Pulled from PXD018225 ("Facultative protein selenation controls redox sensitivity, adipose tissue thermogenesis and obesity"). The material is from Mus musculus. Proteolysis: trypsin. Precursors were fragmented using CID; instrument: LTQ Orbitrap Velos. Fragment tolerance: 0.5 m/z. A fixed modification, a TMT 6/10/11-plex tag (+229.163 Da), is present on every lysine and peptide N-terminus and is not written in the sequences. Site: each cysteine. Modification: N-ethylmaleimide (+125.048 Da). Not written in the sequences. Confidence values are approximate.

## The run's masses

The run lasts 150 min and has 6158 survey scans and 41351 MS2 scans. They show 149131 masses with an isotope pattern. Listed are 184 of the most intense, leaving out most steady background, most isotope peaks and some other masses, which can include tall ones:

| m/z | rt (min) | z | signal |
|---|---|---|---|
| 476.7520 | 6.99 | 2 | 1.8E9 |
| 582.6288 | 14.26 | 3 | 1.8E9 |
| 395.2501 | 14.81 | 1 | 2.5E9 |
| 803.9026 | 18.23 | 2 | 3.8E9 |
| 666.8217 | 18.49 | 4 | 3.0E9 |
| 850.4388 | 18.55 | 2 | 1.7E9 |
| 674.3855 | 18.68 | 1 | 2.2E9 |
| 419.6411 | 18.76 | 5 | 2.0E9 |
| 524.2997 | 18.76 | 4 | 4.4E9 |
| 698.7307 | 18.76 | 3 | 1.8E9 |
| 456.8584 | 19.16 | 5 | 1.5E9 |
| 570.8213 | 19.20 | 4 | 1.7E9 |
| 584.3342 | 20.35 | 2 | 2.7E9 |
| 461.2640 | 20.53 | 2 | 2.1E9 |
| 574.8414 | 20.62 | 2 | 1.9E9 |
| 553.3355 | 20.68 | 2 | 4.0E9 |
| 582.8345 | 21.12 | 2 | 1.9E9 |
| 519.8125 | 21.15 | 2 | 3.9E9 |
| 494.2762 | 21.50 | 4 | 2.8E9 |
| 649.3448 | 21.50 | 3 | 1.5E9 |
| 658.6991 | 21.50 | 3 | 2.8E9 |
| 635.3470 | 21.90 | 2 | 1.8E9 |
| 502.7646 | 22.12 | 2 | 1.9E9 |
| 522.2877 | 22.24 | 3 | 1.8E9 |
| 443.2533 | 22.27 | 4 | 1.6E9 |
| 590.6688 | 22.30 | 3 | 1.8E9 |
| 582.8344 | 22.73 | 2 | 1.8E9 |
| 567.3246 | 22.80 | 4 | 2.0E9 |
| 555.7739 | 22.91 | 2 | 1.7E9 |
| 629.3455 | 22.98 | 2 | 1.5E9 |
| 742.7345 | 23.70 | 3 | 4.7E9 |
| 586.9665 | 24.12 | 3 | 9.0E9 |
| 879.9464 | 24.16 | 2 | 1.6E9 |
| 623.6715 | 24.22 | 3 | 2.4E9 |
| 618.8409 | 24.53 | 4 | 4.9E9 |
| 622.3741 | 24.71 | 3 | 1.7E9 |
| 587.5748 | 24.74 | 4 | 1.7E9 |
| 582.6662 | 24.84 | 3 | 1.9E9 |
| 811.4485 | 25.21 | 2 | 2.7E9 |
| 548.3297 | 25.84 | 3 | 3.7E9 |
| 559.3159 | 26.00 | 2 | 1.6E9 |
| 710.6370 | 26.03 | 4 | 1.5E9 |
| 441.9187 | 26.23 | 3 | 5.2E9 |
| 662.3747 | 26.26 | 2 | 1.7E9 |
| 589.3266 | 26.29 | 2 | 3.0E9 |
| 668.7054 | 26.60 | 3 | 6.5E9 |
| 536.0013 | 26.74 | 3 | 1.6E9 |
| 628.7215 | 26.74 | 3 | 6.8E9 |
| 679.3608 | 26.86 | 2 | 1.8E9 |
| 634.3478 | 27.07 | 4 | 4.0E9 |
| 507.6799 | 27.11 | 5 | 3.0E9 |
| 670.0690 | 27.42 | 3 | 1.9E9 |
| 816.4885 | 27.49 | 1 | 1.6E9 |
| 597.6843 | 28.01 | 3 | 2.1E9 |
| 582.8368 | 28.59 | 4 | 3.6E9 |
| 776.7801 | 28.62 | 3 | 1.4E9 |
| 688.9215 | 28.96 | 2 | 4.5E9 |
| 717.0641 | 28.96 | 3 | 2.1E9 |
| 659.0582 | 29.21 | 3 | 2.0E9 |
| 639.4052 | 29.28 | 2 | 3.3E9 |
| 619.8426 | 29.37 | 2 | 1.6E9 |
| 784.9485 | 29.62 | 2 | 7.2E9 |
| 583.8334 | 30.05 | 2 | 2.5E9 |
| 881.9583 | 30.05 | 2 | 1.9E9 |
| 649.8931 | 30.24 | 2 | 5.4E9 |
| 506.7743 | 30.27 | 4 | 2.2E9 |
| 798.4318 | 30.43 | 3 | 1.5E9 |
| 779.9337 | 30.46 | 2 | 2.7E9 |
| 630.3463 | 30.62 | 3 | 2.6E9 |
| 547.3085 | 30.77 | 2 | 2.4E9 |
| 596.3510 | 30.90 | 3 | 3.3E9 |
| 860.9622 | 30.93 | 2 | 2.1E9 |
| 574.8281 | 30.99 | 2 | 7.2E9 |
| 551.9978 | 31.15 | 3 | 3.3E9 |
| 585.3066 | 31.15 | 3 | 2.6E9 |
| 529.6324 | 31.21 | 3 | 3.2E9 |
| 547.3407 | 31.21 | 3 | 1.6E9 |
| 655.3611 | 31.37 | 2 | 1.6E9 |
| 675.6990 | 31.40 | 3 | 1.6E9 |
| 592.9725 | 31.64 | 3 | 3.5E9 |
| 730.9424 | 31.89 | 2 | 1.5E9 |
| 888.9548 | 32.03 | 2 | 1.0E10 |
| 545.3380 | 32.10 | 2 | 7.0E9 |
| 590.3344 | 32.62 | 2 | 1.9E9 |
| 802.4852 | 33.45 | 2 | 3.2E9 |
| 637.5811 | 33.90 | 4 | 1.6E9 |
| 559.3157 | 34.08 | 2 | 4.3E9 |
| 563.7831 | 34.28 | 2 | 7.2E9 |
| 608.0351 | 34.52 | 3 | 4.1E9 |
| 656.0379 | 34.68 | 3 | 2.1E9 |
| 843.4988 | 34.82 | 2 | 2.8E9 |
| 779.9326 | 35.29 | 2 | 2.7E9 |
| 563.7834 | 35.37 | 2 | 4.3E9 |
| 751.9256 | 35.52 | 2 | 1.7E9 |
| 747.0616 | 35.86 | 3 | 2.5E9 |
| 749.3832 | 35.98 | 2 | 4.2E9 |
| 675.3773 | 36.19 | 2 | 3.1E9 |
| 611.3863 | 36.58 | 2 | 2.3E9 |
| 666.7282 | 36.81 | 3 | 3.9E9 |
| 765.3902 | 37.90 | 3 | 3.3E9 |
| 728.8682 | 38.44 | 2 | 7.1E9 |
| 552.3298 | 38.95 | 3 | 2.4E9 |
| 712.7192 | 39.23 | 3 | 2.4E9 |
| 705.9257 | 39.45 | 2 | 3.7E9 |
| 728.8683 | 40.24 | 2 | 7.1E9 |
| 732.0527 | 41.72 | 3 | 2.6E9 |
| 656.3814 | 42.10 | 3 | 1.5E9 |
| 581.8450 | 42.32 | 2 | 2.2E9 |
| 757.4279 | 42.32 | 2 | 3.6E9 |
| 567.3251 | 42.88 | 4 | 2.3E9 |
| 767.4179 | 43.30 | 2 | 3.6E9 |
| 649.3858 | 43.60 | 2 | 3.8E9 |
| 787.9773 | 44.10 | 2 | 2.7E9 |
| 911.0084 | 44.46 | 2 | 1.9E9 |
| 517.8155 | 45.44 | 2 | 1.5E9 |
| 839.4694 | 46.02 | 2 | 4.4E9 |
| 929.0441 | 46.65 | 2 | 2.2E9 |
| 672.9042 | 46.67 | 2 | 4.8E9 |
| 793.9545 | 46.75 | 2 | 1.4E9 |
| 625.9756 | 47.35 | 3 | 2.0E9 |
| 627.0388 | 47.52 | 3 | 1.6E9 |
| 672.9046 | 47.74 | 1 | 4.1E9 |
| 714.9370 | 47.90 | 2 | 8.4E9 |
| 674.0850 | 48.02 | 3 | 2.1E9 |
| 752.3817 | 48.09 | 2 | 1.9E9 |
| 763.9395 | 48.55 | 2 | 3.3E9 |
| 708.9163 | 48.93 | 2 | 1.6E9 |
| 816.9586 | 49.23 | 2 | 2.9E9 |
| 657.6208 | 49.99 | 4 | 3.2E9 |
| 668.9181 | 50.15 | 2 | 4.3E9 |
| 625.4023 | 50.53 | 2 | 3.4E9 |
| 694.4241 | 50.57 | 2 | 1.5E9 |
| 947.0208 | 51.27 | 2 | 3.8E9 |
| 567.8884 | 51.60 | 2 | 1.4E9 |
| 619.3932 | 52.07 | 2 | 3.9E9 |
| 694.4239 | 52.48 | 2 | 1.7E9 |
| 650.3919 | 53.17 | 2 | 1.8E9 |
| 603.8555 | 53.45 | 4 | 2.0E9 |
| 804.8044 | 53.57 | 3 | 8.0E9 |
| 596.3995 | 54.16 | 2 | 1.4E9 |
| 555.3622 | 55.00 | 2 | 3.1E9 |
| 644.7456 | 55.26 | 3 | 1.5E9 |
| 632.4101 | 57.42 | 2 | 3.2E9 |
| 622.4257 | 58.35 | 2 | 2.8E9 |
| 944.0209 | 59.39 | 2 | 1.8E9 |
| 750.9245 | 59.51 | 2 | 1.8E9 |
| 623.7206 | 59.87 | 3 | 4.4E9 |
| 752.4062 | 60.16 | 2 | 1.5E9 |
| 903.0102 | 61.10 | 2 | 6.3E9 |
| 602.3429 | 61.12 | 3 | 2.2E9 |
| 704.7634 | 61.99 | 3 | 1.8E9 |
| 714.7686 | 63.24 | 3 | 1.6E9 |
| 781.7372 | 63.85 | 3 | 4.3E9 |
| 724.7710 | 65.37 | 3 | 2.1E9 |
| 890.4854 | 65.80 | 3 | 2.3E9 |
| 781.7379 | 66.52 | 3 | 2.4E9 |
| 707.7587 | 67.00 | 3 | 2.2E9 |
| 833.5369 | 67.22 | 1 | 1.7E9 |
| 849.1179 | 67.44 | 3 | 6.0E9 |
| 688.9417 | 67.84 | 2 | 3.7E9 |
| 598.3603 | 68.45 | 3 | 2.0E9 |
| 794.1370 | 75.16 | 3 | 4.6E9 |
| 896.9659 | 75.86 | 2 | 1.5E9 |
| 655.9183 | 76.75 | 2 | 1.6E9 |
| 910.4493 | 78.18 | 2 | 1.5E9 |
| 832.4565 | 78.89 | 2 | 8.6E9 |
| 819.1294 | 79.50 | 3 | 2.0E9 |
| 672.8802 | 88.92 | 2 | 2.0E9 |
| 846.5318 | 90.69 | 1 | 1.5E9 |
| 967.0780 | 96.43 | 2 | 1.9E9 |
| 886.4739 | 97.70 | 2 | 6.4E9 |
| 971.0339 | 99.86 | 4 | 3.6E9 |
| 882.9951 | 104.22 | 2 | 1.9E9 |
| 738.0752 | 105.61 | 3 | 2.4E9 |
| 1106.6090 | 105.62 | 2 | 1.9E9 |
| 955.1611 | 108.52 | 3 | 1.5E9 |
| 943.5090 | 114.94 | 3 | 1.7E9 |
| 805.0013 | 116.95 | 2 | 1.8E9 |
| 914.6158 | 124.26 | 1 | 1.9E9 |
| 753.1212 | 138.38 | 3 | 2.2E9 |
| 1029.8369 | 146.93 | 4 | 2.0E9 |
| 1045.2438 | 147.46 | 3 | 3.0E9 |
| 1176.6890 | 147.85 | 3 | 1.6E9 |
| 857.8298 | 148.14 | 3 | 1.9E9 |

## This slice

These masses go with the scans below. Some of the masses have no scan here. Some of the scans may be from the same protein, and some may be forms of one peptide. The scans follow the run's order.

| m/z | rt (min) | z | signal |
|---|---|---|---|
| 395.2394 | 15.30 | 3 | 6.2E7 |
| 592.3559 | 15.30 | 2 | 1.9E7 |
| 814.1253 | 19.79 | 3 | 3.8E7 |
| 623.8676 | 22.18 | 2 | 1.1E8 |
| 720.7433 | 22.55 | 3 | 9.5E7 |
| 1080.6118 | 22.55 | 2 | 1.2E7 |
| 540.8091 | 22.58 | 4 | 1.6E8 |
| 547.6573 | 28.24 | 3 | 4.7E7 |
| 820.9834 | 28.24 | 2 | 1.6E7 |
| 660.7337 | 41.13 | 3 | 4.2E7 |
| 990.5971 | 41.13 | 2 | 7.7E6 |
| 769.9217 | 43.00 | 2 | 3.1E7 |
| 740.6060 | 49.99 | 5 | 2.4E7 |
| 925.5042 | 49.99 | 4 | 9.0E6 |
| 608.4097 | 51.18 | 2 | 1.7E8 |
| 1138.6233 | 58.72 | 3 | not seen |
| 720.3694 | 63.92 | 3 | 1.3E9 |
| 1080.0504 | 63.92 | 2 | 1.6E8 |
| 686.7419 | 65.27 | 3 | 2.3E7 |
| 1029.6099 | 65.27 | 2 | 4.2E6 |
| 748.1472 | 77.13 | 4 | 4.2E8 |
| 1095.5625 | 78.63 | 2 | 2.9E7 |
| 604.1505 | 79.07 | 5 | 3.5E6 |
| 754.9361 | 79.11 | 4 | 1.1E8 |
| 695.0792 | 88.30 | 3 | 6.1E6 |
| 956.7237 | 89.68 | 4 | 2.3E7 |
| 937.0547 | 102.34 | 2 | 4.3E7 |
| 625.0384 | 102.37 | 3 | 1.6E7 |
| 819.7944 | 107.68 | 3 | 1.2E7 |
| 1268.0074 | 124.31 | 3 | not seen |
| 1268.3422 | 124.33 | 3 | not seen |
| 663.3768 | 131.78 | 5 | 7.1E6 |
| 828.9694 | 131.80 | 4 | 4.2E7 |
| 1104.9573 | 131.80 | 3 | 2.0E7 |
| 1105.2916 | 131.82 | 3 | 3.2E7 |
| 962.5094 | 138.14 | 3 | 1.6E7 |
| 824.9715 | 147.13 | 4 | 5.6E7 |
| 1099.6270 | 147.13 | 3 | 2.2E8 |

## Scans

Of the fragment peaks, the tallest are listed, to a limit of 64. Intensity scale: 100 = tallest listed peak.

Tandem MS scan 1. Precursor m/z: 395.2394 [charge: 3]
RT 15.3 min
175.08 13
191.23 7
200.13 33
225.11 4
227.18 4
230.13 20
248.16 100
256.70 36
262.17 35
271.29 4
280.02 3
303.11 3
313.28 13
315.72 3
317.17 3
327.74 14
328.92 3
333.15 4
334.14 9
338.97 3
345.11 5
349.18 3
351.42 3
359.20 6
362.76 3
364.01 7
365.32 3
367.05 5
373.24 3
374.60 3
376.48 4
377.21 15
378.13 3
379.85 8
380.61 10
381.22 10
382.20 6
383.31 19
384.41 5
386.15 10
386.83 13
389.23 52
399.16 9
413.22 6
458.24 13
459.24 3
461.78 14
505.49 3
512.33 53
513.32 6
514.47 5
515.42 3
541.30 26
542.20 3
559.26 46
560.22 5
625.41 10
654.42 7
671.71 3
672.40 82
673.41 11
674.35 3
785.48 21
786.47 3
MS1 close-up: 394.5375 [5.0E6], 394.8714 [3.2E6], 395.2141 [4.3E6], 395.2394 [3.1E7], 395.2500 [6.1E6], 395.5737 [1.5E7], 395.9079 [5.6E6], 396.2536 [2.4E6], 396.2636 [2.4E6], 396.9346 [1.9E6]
Putative IDs: {"EVTLIHSR": 0.99}
Fragment assignments: y1 (175.08), y3²⁺ (200.13), y4²⁺ (256.70), y2 (262.17), y5²⁺ (313.28), b4-H2O²⁺ (327.74), b1 (359.20), y3-H2O (381.22), precursor-H2O³⁺ (389.23), y3 (399.16), y7²⁺ (413.22), b2 (458.24), b2+i (459.24), b6²⁺ (461.78), y4 (512.33), y4+i (513.32), b3-H2O (541.30), b3-H2O+i (542.20), b3 (559.26), b3+i (560.22), y5 (625.41), b4-H2O (654.42), b4 (672.40), b4+i (673.41), b5 (785.48), b5+i (786.47)

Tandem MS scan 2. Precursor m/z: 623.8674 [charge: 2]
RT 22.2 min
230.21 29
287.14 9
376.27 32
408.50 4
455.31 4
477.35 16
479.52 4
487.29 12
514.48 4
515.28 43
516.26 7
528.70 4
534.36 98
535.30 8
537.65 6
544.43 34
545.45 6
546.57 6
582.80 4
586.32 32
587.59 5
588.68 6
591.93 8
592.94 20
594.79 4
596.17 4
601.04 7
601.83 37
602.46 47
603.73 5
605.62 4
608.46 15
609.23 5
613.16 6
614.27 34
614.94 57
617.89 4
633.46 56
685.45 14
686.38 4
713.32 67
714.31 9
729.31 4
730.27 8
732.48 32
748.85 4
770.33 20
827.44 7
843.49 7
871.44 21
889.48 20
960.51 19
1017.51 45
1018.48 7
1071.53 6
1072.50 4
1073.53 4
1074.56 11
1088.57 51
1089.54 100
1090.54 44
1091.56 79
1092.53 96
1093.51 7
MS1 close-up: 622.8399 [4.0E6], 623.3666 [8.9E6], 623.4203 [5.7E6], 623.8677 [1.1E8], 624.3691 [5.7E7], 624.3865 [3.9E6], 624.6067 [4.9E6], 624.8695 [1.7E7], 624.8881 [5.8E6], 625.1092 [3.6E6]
Putative IDs: {"GCVVGTK": 0.99}
Fragment assignments: b1 (287.14), y1 (376.27), y2 (477.35), a2 (487.29), b2 (515.28), y3 (534.36), y3+i (535.30), a3 (586.32), b3 (614.27), precursor-H2O²⁺ (614.94), y4 (633.46), a4 (685.45), b4 (713.32), b4+i (714.31), y5 (732.48), b5 (770.33), a6 (843.49), b6 (871.44), y6 (960.51)

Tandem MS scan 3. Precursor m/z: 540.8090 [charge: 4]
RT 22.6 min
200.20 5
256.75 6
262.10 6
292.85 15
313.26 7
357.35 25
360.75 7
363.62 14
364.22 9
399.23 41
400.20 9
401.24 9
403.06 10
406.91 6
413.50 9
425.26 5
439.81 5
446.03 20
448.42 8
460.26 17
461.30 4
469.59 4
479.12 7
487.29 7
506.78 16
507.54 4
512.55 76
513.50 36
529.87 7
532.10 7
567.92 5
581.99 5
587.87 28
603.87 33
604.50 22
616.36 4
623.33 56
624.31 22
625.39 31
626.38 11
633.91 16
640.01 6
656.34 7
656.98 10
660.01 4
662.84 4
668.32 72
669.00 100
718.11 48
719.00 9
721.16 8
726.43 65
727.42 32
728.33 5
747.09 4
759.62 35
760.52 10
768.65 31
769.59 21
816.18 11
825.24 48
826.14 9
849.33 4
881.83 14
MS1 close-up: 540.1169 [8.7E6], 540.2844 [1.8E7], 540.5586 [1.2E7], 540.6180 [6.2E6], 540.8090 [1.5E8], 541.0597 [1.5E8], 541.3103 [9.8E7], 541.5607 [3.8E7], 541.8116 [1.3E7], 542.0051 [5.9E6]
Relative to scan 1, the neutral mass is about 976.51 Da heavier. Shared peaks include that scan's y2, y3, y3²⁺, y4²⁺, y5 and y7²⁺.
Putative IDs: {"TEYPEKEVTLIHSR": 0.99}
Fragment assignments: y3²⁺ (200.20), y4²⁺ (256.75), y2 (262.10), y3 (399.23), y3+i (400.20), y7²⁺ (413.50), b2 (460.26), b2+i (461.30), b6²⁺ (603.87), b3 (623.33), b3+i (624.31), y5 (625.39), y5+i (626.38), b12³⁺ (633.91), y9²⁺ (656.34), b7²⁺ (668.32), b8²⁺ (718.11), y10²⁺ (721.16), y6 (726.43), y6+i (727.42), b9-H2O²⁺ (759.62), b9²⁺ (768.65), b10-H2O²⁺ (816.18), b10²⁺ (825.24), b5 (849.33), b11²⁺ (881.83)

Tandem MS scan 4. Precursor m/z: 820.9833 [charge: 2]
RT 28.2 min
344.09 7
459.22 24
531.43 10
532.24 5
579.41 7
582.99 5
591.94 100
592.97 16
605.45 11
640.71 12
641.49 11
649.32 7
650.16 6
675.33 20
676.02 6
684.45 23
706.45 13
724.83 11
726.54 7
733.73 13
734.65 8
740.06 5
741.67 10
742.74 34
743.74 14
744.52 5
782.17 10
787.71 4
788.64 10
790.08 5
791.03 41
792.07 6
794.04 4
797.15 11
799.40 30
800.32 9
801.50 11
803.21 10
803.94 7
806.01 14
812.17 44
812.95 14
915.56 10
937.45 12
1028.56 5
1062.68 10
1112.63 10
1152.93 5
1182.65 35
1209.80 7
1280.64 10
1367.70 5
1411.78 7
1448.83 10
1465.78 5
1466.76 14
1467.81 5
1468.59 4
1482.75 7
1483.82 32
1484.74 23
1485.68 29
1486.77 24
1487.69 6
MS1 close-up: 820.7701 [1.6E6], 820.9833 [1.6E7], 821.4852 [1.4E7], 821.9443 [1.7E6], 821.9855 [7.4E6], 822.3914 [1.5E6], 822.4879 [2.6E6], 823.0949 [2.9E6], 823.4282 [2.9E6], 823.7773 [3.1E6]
Putative IDs: {"NDKVFFASVR": 0.99}
Fragment assignments: b2 (459.22), y5 (579.41), y8-H2O²⁺ (582.99), y8²⁺ (591.94), b6²⁺ (605.45), y9²⁺ (649.32), b8²⁺ (684.45), y6 (726.54), a3 (788.64), b3-NH3 (799.40), b3-NH3+i (800.32), precursor-H2O²⁺ (812.17), b4 (915.56), b5 (1062.68), y8 (1182.65), b6 (1209.80), b7 (1280.64), b8 (1367.70), b9-H2O (1448.83), b9 (1466.76), b9+i (1467.81)

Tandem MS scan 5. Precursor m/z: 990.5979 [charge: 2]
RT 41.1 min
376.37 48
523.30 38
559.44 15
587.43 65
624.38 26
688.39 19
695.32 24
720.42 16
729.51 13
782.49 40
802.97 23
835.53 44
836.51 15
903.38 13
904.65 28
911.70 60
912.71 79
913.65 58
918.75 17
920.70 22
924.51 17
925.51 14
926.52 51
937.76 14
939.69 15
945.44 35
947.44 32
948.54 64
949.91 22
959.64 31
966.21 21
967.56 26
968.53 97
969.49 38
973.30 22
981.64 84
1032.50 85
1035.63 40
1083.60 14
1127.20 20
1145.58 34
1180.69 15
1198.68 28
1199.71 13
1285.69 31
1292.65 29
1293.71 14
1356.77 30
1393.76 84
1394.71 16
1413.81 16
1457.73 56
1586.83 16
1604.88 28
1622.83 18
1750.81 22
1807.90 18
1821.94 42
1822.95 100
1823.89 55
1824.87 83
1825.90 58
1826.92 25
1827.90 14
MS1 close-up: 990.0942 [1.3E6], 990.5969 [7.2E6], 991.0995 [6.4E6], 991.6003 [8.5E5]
Putative IDs: {"KTFISYSATFK": 0.99}
Fragment assignments: y1 (376.37), y2 (523.30), a1 (559.44), b1 (587.43), y3 (624.38), b2 (688.39), y4 (695.32), b9²⁺ (729.51), y5 (782.49), b10²⁺ (802.97), b3 (835.53), b3+i (836.51), a4 (920.70), y6 (945.44), b4 (948.54), precursor-H2O²⁺ (981.64), y7 (1032.50), b5 (1035.63), y8 (1145.58), b6-H2O (1180.69), b6 (1198.68), b6+i (1199.71), b7 (1285.69), y9 (1292.65), y9+i (1293.71), b8 (1356.77), y10 (1393.76), y10+i (1394.71), b9 (1457.73), b10-H2O (1586.83), b10 (1604.88)

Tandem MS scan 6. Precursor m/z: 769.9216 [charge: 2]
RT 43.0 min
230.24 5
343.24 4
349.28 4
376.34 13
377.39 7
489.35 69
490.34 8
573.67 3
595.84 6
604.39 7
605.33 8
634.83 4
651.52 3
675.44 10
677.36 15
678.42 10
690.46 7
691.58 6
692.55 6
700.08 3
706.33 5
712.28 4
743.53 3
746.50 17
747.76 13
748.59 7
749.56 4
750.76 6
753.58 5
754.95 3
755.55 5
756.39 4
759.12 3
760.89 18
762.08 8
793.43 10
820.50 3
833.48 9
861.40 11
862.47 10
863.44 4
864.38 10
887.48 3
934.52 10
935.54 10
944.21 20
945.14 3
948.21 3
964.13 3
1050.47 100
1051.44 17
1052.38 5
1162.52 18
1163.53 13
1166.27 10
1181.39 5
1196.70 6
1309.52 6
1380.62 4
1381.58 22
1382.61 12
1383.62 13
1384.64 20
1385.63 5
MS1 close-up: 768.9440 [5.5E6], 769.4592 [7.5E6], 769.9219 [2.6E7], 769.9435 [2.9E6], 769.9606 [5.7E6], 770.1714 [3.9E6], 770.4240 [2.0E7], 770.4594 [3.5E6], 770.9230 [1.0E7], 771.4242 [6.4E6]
Putative IDs: {"FCTSAADLK": 0.99}
Fragment assignments: a1 (349.28), y1 (376.34), y2 (489.35), y2+i (490.34), y3 (604.39), b2 (605.33), y4 (675.44), b3 (706.33), y5 (746.50), precursor-H2O²⁺ (760.89), b4 (793.43), y6 (833.48), b5 (864.38), y7 (934.52), b7 (1050.47), b7+i (1051.44), y8 (1162.52)

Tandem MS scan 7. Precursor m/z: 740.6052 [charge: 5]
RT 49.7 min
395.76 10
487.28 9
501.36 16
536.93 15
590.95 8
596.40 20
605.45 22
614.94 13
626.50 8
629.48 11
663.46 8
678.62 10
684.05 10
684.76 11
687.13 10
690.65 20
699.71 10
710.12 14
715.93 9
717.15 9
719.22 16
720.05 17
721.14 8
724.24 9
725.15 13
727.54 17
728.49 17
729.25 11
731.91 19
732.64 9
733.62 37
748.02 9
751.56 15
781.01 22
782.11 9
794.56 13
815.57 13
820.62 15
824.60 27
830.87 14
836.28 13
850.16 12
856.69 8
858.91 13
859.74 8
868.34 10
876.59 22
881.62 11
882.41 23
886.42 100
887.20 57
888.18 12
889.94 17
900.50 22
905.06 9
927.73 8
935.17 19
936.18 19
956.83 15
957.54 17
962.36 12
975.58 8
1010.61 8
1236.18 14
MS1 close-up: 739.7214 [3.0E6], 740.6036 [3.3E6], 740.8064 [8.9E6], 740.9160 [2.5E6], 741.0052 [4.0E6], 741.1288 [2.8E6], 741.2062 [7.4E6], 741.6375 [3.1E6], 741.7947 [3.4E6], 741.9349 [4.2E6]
Putative IDs: {"EKVWAHYEERPVEEVMPVLEEKER": 0.99}
Fragment assignments: b4²⁺ (501.36), b5²⁺ (536.93), b6²⁺ (605.45), b7²⁺ (687.13), y16³⁺ (733.62), b8²⁺ (751.56), y11²⁺ (794.56), b3 (815.57), y12²⁺ (858.91), b16²⁺ (1236.18)

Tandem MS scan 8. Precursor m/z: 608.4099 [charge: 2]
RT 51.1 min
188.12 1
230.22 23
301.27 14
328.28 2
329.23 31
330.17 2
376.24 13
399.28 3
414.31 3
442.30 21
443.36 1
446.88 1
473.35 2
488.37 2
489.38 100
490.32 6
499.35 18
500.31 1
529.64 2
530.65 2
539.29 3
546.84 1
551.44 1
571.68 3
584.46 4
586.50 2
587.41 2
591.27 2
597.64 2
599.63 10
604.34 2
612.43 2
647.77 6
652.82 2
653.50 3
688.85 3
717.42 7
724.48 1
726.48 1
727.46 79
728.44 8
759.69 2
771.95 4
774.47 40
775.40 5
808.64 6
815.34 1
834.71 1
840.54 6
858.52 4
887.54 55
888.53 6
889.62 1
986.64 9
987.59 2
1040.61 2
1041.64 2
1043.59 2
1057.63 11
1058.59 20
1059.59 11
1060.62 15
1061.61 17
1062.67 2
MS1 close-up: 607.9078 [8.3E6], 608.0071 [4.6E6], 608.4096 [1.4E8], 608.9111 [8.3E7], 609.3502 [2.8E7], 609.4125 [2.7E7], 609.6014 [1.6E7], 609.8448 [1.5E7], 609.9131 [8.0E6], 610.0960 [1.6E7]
Putative IDs: {"VIGIDLK": 0.99}
Fragment assignments: a1 (301.27), b1 (329.23), y1 (376.24), a2 (414.31), b2 (442.30), b2+i (443.36), y2 (489.38), y2+i (490.32), b3 (499.35), b3+i (500.31), a4 (584.46), precursor-H2O²⁺ (599.63), y3 (604.34), b4 (612.43), y4 (717.42), b5 (727.46), b5+i (728.44), y5 (774.47), y5+i (775.40), b6 (840.54), y6 (887.54), y6+i (888.53)

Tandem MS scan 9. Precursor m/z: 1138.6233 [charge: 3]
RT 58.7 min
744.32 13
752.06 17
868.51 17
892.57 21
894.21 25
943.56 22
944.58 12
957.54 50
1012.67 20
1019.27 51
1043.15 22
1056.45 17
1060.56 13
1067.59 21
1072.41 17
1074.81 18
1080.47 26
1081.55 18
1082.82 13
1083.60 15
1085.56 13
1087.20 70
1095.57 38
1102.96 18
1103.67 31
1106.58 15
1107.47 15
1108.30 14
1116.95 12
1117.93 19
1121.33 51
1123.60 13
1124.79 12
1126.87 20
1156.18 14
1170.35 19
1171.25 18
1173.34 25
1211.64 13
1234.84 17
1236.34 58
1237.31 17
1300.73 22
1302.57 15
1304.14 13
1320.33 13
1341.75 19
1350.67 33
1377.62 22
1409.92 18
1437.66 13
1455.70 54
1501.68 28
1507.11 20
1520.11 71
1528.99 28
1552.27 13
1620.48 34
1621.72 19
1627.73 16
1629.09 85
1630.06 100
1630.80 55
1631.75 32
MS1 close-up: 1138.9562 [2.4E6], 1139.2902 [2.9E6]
Putative IDs: {"EKVWAHYEERPVEEVMPVLEEK": 0.99}
Fragment assignments: y13²⁺ (892.57), y6 (943.56), y6+i (944.58), y21³⁺ (1019.27), b13²⁺ or y7-H2O (1056.45), b5 (1072.41), y16²⁺ (1102.96), b14²⁺ (1121.33), b16²⁺ (1236.34), y9 (1302.57), b20²⁺ (1455.70), b8 (1501.68), b21²⁺ (1520.11), y12 (1627.73), b9 (1630.80), b9+i (1631.75)

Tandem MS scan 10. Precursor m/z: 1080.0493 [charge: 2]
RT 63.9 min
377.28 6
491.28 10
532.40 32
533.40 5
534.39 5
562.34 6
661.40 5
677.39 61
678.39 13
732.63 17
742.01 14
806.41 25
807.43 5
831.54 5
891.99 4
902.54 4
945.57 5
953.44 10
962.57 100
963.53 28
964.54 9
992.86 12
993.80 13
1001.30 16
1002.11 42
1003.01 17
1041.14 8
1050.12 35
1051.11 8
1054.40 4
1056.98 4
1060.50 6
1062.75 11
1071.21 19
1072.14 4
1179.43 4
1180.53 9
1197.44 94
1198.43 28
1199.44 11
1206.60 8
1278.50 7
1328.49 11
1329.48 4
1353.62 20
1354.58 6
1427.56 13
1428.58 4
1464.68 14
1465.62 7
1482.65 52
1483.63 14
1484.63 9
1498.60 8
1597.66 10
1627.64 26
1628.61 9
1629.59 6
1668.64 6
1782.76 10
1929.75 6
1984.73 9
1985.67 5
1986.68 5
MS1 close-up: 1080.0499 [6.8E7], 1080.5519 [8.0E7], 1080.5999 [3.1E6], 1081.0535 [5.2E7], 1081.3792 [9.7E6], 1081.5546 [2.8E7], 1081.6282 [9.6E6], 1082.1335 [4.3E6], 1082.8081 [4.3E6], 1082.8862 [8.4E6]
Putative IDs: {"FNADEFEDMVAEKR": 0.99}
Fragment assignments: b1 (377.28), b2 (491.28), y2 (532.40), y2+i (533.40), b3 (562.34), y3 (661.40), y9²⁺ or b4 (677.39), y10²⁺ (742.01), b5 (806.41), b5+i (807.43), y5 (831.54), y13²⁺ (891.99), y6-NH3 (945.57), b6 (953.44), y6 (962.57), y6+i (963.53), b13²⁺ (992.86), a7 (1054.40), y7-NH3 (1060.50), precursor-H2O²⁺ (1071.21), b8-H2O (1179.43), b8-NH3 (1180.53), b8 (1197.44), b8+i (1198.43), y8 (1206.60), b9 (1328.49), b9+i (1329.48), y9 (1353.62), y9+i (1354.58), b10 (1427.56), b10+i (1428.58), y10-H2O (1464.68), y10 (1482.65), y10+i (1483.63), b11 (1498.60), y11 (1597.66), b12 (1627.64), b12+i (1628.61), y12 (1668.64), y13 (1782.76)

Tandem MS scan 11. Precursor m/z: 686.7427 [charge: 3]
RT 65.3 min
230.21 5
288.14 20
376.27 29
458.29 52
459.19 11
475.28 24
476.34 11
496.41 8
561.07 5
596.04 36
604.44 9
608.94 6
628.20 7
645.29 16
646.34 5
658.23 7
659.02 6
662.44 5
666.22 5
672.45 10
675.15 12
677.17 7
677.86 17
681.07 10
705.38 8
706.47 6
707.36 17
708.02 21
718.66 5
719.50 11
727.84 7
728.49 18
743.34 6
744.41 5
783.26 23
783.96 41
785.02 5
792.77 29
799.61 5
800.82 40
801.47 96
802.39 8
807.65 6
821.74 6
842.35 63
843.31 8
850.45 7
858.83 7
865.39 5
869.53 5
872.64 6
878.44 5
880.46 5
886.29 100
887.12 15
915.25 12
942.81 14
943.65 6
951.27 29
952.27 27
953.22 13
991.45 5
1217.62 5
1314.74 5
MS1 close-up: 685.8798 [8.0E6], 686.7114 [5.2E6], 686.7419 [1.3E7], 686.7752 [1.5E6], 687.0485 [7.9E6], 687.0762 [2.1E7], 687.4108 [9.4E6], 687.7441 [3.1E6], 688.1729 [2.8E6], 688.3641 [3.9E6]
Putative IDs: {"LDPTSVTLKPMEIR": 0.99}
Fragment assignments: y2 (288.14), b2 (458.29), b2+i (459.19), y8²⁺ (608.94), y5 (645.29), y5+i (646.34), y9²⁺ (658.23), precursor-H2O³⁺ (681.07), b9²⁺ (707.36), b5 (743.34), y12²⁺ (800.82), b11²⁺ (821.74), b6 (842.35), b6+i (843.31), b12²⁺ (886.29), b13²⁺ (942.81)

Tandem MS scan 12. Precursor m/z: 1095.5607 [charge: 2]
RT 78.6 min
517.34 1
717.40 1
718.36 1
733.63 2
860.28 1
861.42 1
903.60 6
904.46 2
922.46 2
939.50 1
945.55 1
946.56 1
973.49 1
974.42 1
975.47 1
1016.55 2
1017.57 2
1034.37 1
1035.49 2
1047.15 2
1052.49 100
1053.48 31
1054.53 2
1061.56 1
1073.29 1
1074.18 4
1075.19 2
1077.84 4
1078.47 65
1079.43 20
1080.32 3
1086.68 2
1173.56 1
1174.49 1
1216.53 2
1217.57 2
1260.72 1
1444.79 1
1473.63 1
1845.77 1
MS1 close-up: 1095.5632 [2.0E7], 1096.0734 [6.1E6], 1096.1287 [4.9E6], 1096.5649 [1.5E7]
Putative IDs: {"DTNGEN[Deamidated]IAESLVAEGLATR": 0.35, "DTN[Deamidated]GENIAESLVAEGLATR": 0.30}
The fragments leave the site open.
Fragment assignments (best match): y7 (717.40), precursor-H2O²⁺ (1086.68)

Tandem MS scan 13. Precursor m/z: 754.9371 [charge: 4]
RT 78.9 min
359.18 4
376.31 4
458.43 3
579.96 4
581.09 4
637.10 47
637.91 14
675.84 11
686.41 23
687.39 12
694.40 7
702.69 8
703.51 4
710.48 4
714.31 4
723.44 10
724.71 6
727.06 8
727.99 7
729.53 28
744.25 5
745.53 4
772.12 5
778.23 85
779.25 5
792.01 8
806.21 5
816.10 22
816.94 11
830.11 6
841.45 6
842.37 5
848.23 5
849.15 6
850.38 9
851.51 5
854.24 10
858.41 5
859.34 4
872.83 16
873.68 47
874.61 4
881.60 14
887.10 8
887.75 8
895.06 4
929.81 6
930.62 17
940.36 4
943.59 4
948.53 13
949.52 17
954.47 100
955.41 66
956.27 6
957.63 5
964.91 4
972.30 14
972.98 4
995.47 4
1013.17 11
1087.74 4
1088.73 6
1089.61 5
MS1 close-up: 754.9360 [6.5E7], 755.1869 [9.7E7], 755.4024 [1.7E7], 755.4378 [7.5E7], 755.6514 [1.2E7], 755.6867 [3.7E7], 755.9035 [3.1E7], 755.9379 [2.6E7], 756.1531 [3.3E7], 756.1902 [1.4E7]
Putative IDs: {"EVLDKNDMVQLLGPRPFTEK": 0.98}
Fragment assignments: b1 (359.18), y1 (376.31), b2 (458.43), b7²⁺ (637.10), b4 (686.41), b4+i (687.39), b8²⁺ (702.69), b15³⁺ (723.44), y16³⁺ (778.23), b10²⁺ (816.10), y5 (850.38), y5+i (851.51), b11²⁺ or y13²⁺ (872.83), y14²⁺ (930.62), b13-H2O²⁺ (948.53), b13²⁺ (957.63)

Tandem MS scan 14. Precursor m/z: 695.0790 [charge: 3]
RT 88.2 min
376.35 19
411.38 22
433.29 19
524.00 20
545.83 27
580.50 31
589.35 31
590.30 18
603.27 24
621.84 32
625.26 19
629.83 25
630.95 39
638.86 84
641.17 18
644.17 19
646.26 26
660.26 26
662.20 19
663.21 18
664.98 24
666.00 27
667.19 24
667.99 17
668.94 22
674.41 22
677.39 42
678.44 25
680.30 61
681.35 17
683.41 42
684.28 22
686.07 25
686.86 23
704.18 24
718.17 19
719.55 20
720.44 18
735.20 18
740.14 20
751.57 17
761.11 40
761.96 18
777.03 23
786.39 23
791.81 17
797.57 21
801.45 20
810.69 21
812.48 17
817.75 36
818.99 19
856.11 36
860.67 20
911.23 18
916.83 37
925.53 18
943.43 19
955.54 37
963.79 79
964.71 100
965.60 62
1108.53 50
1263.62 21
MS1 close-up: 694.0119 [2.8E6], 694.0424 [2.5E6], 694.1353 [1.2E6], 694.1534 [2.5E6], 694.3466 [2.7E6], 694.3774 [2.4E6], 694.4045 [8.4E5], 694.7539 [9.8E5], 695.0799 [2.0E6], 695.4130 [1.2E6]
Putative IDs: {"AYKPGALTFLLSMGR": 0.99}
Fragment assignments: b3²⁺ (411.38), b6²⁺ (524.00), b7²⁺ (580.50), b8-H2O²⁺ (621.84), b8²⁺ (630.95), b10²⁺ (761.11), y13²⁺ (810.69), b11²⁺ (817.75), b14²⁺ (955.54), y10 (1108.53)

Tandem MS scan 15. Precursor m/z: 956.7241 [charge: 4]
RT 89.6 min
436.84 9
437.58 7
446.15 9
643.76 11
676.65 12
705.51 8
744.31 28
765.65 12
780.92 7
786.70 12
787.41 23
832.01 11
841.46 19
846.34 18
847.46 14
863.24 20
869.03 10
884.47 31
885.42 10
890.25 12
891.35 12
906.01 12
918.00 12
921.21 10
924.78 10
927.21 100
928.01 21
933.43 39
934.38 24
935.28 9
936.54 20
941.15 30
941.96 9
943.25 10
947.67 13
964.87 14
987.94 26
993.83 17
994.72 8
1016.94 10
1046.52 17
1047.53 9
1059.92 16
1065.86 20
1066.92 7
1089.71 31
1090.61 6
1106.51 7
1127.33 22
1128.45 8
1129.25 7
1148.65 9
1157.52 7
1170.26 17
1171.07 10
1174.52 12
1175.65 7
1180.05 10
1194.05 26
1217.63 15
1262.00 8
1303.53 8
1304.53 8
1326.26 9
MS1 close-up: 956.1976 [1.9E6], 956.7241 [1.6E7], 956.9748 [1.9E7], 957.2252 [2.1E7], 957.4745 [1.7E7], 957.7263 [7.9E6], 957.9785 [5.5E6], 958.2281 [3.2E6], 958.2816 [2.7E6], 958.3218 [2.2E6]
Putative IDs: {"AKVDEFPLCGHM[Oxidation]VSDEYEQLSSEALEAAR": 0.99}
Fragment assignments: b4²⁺ (436.84), y4 (446.15), y8 (846.34), b18³⁺ (884.47), b19³⁺ (927.21), y9 (933.43), y9+i (934.38), y10 (1046.52), y10+i (1047.53), b6 (1148.65), y11-NH3 (1157.52), y11 (1174.52), y11+i (1175.65), b16²⁺ (1180.05), y12 (1303.53), y12+i (1304.53)

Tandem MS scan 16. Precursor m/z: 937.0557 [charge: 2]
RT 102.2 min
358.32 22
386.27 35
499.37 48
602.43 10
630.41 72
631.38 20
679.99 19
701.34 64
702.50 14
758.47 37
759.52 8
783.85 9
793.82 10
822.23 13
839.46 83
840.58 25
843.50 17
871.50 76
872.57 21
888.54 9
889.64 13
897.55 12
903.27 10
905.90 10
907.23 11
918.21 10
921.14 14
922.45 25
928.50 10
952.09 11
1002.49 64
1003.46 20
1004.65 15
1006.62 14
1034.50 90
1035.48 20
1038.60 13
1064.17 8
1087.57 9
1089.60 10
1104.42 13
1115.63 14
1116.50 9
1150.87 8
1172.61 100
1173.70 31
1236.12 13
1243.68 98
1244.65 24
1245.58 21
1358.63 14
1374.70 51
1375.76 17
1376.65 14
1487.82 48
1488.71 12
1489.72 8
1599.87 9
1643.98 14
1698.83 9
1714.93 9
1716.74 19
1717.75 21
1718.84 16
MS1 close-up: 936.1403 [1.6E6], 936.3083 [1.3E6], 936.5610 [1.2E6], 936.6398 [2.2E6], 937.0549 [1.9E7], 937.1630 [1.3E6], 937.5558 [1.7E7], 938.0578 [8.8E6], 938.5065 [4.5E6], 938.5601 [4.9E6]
Putative IDs: {"GVLMAGLYPNLIQVR": 0.99}
Fragment assignments: a2 (358.32), b2 (386.27), b3 (499.37), a4 (602.43), b4 (630.41), b4+i (631.38), b5 (701.34), b5+i (702.50), b6 (758.47), b6+i (759.52), y14²⁺ (793.82), y7 (839.46), y7+i (840.58), a7 (843.50), b7 (871.50), b7+i (872.57), y8 (1002.49), y8+i (1003.46), b8 (1034.50), b8+i (1035.48), y9 (1115.63), y9+i (1116.50), y10 (1172.61), y10+i (1173.70), y11 (1243.68), y11+i (1244.65), b11 (1358.63), y12 (1374.70), y12+i (1375.76), y13 (1487.82), y13+i (1488.71), b13 (1599.87), b14 (1698.83)

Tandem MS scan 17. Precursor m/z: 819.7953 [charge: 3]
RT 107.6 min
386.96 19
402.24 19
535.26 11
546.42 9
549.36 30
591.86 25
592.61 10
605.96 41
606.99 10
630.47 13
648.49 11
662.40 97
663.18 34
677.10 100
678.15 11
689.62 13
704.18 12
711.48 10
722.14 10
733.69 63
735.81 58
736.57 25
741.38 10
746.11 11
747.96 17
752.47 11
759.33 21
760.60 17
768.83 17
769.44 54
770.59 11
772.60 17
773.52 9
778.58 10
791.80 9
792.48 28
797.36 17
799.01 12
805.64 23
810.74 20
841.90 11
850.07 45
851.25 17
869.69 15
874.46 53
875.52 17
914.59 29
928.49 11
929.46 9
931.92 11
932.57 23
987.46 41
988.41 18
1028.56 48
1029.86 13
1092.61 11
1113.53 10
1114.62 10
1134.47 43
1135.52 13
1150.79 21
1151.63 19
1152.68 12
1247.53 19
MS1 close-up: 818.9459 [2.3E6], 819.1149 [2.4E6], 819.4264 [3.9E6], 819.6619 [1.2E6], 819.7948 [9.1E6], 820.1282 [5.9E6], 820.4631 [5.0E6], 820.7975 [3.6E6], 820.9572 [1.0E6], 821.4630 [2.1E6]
Putative IDs: {"KNAPCILFIDEIDAVGR": 0.99}
Fragment assignments: b3²⁺ (386.96), y4 (402.24), b5²⁺ (549.36), b6²⁺ (605.96), y6 (630.47), b7²⁺ (662.40), b8²⁺ (735.81), y7-H2O (741.38), y7 (759.33), b3 (772.60), b3+i (773.52), b9²⁺ (792.48), b10²⁺ (850.07), y8 (874.46), y8+i (875.52), b11²⁺ (914.59), y9 (987.46), y9+i (988.41), b13²⁺ (1028.56), b15²⁺ (1113.53), y10 (1134.47), y10+i (1135.52), y11 (1247.53)

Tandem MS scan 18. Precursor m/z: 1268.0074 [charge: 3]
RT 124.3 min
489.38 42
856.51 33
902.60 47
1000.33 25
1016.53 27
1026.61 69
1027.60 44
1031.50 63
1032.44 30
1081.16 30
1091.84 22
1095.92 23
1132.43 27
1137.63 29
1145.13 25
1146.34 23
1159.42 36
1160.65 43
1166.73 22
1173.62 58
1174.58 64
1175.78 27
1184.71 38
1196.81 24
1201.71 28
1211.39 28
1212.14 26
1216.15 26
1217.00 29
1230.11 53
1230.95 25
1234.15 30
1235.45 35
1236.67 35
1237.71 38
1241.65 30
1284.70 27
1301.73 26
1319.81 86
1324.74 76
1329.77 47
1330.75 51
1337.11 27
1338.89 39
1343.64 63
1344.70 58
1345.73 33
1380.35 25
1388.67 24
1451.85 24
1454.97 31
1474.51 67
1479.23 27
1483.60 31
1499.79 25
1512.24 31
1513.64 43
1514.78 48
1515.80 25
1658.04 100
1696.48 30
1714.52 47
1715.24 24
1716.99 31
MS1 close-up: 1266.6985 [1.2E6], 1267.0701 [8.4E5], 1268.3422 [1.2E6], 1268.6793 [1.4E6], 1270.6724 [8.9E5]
Putative IDs: {"LAGGNDVGIFVAGIQEGTSAEQEGLQEGDQILK": 0.90}
Fragment assignments: y2 (489.38), b7 (856.51), y6 (902.60), y17²⁺ (1016.53), b9 (1026.61), b9+i (1027.60), y7 (1031.50), y7+i (1032.44), y18²⁺ (1081.16), y19²⁺ (1145.13), y8 (1159.42), b10 (1173.62), y20²⁺ (1201.71), y21²⁺ (1230.11), y10 (1329.77), b12 (1343.64), b12+i (1344.70), y24²⁺ (1388.67), b28²⁺ (1479.23), b14 (1513.64), b14+i (1514.78)

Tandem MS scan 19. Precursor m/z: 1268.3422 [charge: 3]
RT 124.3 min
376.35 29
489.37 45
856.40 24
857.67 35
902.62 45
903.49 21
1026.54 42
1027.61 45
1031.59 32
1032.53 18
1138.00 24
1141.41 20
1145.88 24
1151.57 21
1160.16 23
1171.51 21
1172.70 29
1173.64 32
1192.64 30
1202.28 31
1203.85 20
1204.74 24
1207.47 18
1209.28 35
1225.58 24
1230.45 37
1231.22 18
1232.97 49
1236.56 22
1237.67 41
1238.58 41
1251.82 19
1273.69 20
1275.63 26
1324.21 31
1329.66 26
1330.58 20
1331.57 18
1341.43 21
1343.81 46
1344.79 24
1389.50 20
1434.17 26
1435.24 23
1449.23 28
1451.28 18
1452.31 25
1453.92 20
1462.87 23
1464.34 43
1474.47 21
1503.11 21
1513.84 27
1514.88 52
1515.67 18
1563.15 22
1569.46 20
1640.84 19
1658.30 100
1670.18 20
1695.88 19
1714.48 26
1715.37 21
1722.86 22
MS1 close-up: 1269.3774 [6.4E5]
Putative IDs: {"LAGGNDVGIFVAGIQEGTSAEQEGLQ[Deamidated]EGDQILK": 0.35, "LAGGNDVGIFVAGIQ[Deamidated]EGTSAEQEGLQEGDQILK": 0.15, "LAGGNDVGIFVAGIQEGTSAEQ[Deamidated]EGLQEGDQILK": 0.15, "LAGGNDVGIFVAGIQEGTSAEQEGLQEGDQILK selected as M+1": 0.05}
Fragment assignments (best match): y1 (376.35), y2 (489.37), b7 (856.40), y6 (902.62), y6+i (903.49), b9 (1026.54), y7 (1031.59), y7+i (1032.53), y19²⁺ (1145.88), b22²⁺ (1172.70), b10 (1173.64), y20²⁺ (1202.28), y21²⁺ (1230.45), y9 (1273.69), b12 (1343.81), b12+i (1344.79), y24²⁺ (1389.50), b27²⁺ (1451.28), y26²⁺ (1474.47), b14 (1513.84), b31²⁺ (1658.30), b32²⁺ (1714.48)

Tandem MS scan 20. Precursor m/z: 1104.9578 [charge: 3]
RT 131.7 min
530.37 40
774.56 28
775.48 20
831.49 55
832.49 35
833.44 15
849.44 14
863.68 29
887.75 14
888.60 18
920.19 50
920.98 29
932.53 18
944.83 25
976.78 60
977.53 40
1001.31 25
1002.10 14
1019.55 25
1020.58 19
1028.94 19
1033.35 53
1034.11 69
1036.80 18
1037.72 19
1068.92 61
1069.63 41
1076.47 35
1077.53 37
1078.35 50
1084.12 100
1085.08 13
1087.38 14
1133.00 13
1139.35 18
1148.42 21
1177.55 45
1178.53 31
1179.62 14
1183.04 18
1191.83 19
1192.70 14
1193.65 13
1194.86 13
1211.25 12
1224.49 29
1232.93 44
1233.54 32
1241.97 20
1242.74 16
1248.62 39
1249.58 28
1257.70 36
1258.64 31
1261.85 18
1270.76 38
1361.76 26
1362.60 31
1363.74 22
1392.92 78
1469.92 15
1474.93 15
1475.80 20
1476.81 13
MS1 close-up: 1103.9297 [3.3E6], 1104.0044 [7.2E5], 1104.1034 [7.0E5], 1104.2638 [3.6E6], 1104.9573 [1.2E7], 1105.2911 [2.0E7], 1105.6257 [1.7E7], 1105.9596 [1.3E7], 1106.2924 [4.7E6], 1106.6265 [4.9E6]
Putative IDs: {"M[Oxidation]VLLQGGEALPFSHLILATGSTGPFPGK": 0.99}
Fragment assignments: y3 (530.37), y5 (774.56), y6 (831.49), y6+i (832.49), b14²⁺ (863.68), b15²⁺ (920.19), y7 (932.53), b16²⁺ (976.78), y8 (1019.55), y8+i (1020.58), y18²⁺ (1028.94), b17²⁺ (1033.35), b18²⁺ (1068.92), y9 (1076.47), y10 (1177.55), y10+i (1178.53), b22²⁺ or y23²⁺ (1241.97), y11 (1248.62), y11+i (1249.58), b10 (1257.70), b10+i (1258.64), y12 (1361.76), y25²⁺ (1362.60), y13 (1474.93)

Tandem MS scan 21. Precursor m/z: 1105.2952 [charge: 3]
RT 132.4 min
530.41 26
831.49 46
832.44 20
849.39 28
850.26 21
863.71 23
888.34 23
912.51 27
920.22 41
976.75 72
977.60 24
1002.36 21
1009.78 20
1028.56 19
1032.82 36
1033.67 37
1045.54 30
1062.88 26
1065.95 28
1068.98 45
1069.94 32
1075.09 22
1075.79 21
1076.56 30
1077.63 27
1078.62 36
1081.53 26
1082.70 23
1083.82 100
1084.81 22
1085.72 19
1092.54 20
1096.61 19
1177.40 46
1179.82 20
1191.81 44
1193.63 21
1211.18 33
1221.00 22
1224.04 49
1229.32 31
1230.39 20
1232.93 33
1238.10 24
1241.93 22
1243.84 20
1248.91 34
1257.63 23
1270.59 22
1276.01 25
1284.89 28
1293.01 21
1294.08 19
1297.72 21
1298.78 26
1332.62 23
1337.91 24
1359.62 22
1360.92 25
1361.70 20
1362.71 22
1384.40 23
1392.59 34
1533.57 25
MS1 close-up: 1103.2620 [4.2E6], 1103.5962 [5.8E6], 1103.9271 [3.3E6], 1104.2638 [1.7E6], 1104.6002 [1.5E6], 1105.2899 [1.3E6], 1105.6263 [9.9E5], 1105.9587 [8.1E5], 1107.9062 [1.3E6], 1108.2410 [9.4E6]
Putative IDs: {"M[Oxidation]VLLQGGEALPFSHLILATGSTGPFPGK selected as M+1": 0.90}
Fragment assignments: y3 (530.41), y6 (831.49), y6+i (832.44), b14²⁺ (863.71), b15²⁺ (920.22), b16²⁺ (976.75), y18²⁺ (1028.56), b18²⁺ (1068.98), y9 (1076.56), y10 (1177.40), y11 (1248.91), b10 (1257.63), b23²⁺ (1270.59), y25²⁺ (1362.71), b25²⁺ (1392.59)

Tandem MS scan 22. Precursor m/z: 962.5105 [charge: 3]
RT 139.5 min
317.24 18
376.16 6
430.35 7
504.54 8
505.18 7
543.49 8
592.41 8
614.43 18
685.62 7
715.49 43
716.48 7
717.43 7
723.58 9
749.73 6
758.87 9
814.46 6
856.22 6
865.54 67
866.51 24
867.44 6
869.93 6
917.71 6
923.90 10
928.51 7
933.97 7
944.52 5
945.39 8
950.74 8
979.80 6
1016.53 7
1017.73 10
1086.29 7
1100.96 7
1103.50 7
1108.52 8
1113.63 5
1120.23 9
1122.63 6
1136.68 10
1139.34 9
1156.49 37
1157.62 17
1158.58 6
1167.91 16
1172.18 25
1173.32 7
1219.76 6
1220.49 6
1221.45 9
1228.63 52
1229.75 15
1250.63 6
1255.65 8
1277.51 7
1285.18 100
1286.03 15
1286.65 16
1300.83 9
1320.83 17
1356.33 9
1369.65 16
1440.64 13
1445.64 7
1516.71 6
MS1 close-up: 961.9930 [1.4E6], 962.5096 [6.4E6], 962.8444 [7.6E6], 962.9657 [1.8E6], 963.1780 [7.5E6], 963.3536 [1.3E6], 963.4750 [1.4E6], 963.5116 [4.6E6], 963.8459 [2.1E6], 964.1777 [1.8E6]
Putative IDs: {"LASLTPGFSGADVANVCNEAALIAAR": 0.99}
Fragment assignments: y3 (317.24), y4 (430.35), y5 (543.49), y6 or b4 (614.43), b5 (715.49), b5+i (716.48), b13²⁺ (723.58), b14²⁺ (758.87), y8 (814.46), b16²⁺ (865.54), y9 (928.51), b8 (1016.53), y21²⁺ (1086.29), b9 (1103.50), y22²⁺ or b20²⁺ (1136.68), y10 (1156.49), y10+i (1157.62), b21²⁺ (1172.18), b22-H2O²⁺ (1219.76), b22²⁺ (1228.63), y11 (1255.65), b23²⁺ (1285.18), b24²⁺ (1320.83), b25²⁺ (1356.33), y12 (1369.65), y13 (1440.64), b14 (1516.71)

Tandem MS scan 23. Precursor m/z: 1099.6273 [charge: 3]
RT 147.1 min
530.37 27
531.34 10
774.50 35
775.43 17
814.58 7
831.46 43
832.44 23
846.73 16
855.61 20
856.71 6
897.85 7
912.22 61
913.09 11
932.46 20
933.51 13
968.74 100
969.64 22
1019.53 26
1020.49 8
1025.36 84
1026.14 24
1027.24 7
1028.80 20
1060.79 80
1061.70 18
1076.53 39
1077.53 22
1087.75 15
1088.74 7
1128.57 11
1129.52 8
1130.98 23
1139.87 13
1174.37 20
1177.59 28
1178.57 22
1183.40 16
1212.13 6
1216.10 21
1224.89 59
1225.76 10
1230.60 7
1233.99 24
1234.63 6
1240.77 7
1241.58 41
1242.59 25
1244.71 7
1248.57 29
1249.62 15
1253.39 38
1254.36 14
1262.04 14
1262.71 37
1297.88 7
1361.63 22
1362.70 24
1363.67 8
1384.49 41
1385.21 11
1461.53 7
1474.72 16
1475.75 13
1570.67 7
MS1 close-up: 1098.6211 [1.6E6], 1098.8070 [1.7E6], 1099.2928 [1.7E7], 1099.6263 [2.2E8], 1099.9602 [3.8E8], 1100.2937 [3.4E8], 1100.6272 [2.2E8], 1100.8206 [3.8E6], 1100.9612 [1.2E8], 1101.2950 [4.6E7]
Against scan 20, this peptide measures about 15.99 Da lighter. Shared peaks include that scan's y8, y9, y10, y11, y12, y13, y18²⁺ and y25²⁺. Shifted by that mass, divided by the ion's charge: scan 20's b10 to 1241.58, b14²⁺ to 855.61, b15²⁺ to 912.22, b16²⁺ to 968.74, b17²⁺ to 1025.36.
Putative IDs: {"MVLLQGGEALPFSHLILATGSTGPFPGK": 0.99}
Fragment assignments: y3 (530.37), y3+i (531.34), y5 (774.50), y5+i (775.43), b5 (814.58), y6 (831.46), y6+i (832.44), b14²⁺ (855.61), b15²⁺ (912.22), y7 (932.46), y7+i (933.51), b16²⁺ (968.74), y8 (1019.53), y8+i (1020.49), b17²⁺ (1025.36), y18²⁺ (1028.80), b18²⁺ (1060.79), y9 (1076.53), y9+i (1077.53), b9 (1128.57), b9+i (1129.52), b20²⁺ (1139.87), b21-H2O²⁺ (1174.37), y10 (1177.59), y10+i (1178.57), b21²⁺ (1183.40), y11-H2O (1230.60), b10 (1241.58), b10+i (1242.59), y11 (1248.57), y11+i (1249.62), b23-H2O²⁺ (1253.39), b23²⁺ (1262.04), y12 (1361.63), y25²⁺ (1362.70), b25²⁺ (1384.49), b27²⁺ (1461.53), y13 (1474.72), y13+i (1475.75)

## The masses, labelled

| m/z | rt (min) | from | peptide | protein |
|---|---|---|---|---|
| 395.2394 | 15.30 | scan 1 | EVTLIHSR | Aifm2 |
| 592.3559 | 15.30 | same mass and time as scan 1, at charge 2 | EVTLIHSR | Aifm2 |
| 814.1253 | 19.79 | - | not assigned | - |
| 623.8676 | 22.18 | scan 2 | GCVVGTK | Rpl3 |
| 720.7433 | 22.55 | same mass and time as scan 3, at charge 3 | TEYPEKEVTLIHSR | Aifm2 |
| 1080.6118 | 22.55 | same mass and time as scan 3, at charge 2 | TEYPEKEVTLIHSR | Aifm2 |
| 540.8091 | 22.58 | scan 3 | TEYPEKEVTLIHSR | Aifm2 |
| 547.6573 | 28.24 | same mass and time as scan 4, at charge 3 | NDKVFFASVR | non-specific serine/threonine protein kinase (Q6ZQ68) (or a close relative) |
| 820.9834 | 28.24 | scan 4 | NDKVFFASVR | non-specific serine/threonine protein kinase (Q6ZQ68) (or a close relative) |
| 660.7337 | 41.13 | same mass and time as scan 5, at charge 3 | KTFISYSATFK | Aifm2 |
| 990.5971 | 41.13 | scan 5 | KTFISYSATFK | Aifm2 |
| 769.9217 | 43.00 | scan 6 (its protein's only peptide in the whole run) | FCTSAADLK | Nup37 (rests on one peptide) |
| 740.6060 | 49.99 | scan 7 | EKVWAHYEERPVEEVMPVLEEKER | Snd1 |
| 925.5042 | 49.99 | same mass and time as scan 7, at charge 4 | EKVWAHYEERPVEEVMPVLEEKER | Snd1 |
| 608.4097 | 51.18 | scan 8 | VIGIDLK | Aifm2 |
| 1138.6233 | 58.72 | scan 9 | EKVWAHYEERPVEEVMPVLEEK | Snd1 |
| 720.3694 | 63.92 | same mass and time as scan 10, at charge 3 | FNADEFEDMVAEKR | Rpl10 |
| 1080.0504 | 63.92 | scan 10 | FNADEFEDMVAEKR | Rpl10 |
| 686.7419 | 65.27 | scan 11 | LDPTSVTLKPMEIR | Man2b1 |
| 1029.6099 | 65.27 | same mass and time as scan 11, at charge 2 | LDPTSVTLKPMEIR | Man2b1 |
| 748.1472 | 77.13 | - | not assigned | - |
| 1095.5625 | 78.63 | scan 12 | DTNGEN[Deamidated]IAESLVAEGLATR (only a guess) | Snd1, if the peptide is right |
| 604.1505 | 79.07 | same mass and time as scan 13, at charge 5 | EVLDKNDMVQLLGPRPFTEK | Afg3l2 |
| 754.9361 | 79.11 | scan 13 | EVLDKNDMVQLLGPRPFTEK | Afg3l2 |
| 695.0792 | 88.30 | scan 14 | AYKPGALTFLLSMGR | Aifm2 |
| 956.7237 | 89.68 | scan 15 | AKVDEFPLCGHM[Oxidation]VSDEYEQLSSEALEAAR | Rpl10 (or a close relative) |
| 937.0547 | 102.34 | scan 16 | GVLMAGLYPNLIQVR | Dhx30 |
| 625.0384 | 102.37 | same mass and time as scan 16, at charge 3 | GVLMAGLYPNLIQVR | Dhx30 |
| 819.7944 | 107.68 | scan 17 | KNAPCILFIDEIDAVGR | Afg3l2 |
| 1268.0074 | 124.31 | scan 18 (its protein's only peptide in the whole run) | LAGGNDVGIFVAGIQEGTSAEQEGLQEGDQILK | Tjp2 (rests on one peptide) |
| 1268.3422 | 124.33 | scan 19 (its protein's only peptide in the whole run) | LAGGNDVGIFVAGIQEGTSAEQEGLQ[Deamidated]EGDQILK (only a guess) | Tjp2, if the peptide is right (rests on one peptide) |
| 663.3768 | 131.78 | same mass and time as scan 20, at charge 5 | M[Oxidation]VLLQGGEALPFSHLILATGSTGPFPGK | Aifm2 |
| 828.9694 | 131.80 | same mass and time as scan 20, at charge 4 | M[Oxidation]VLLQGGEALPFSHLILATGSTGPFPGK | Aifm2 |
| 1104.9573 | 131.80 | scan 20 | M[Oxidation]VLLQGGEALPFSHLILATGSTGPFPGK | Aifm2 |
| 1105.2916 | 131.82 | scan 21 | M[Oxidation]VLLQGGEALPFSHLILATGSTGPFPGK selected as M+1 | Aifm2 |
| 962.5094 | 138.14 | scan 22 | LASLTPGFSGADVANVCNEAALIAAR | Afg3l2 |
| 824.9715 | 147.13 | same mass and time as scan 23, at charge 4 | MVLLQGGEALPFSHLILATGSTGPFPGK | Aifm2 |
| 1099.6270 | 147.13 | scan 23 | MVLLQGGEALPFSHLILATGSTGPFPGK | Aifm2 |

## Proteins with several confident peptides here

- Scans 1, 3, 5, 8, 14, 20, 21 and 23: 6 peptides of Ferroptosis suppressor protein 1 (Aifm2, Q8BUE4). These scans cover residues 64-74, 82-88, 91-118, 163-176 and 320-334 of its 373 residues.
- Scans 7 and 9: 2 peptides of Staphylococcal nuclease domain-containing protein 1 (Snd1, Q78PY7). These scans cover residues 655-678 of its 910 residues. Scan 12 may belong here too.
- Scans 10 and 15: 2 peptides of Large ribosomal subunit protein uL16 (Rpl10, Q6ZWV3). These scans cover residues 41-69 and 176-189 of its 214 residues. 1 of the peptides could also come from a close relative.
- Scans 13, 17 and 22: 3 peptides of Mitochondrial inner membrane m-AAA protease component AFG3L2 (Afg3l2, Q8JZQ2). These scans cover residues 397-413, 508-533 and 733-752 of its 802 residues.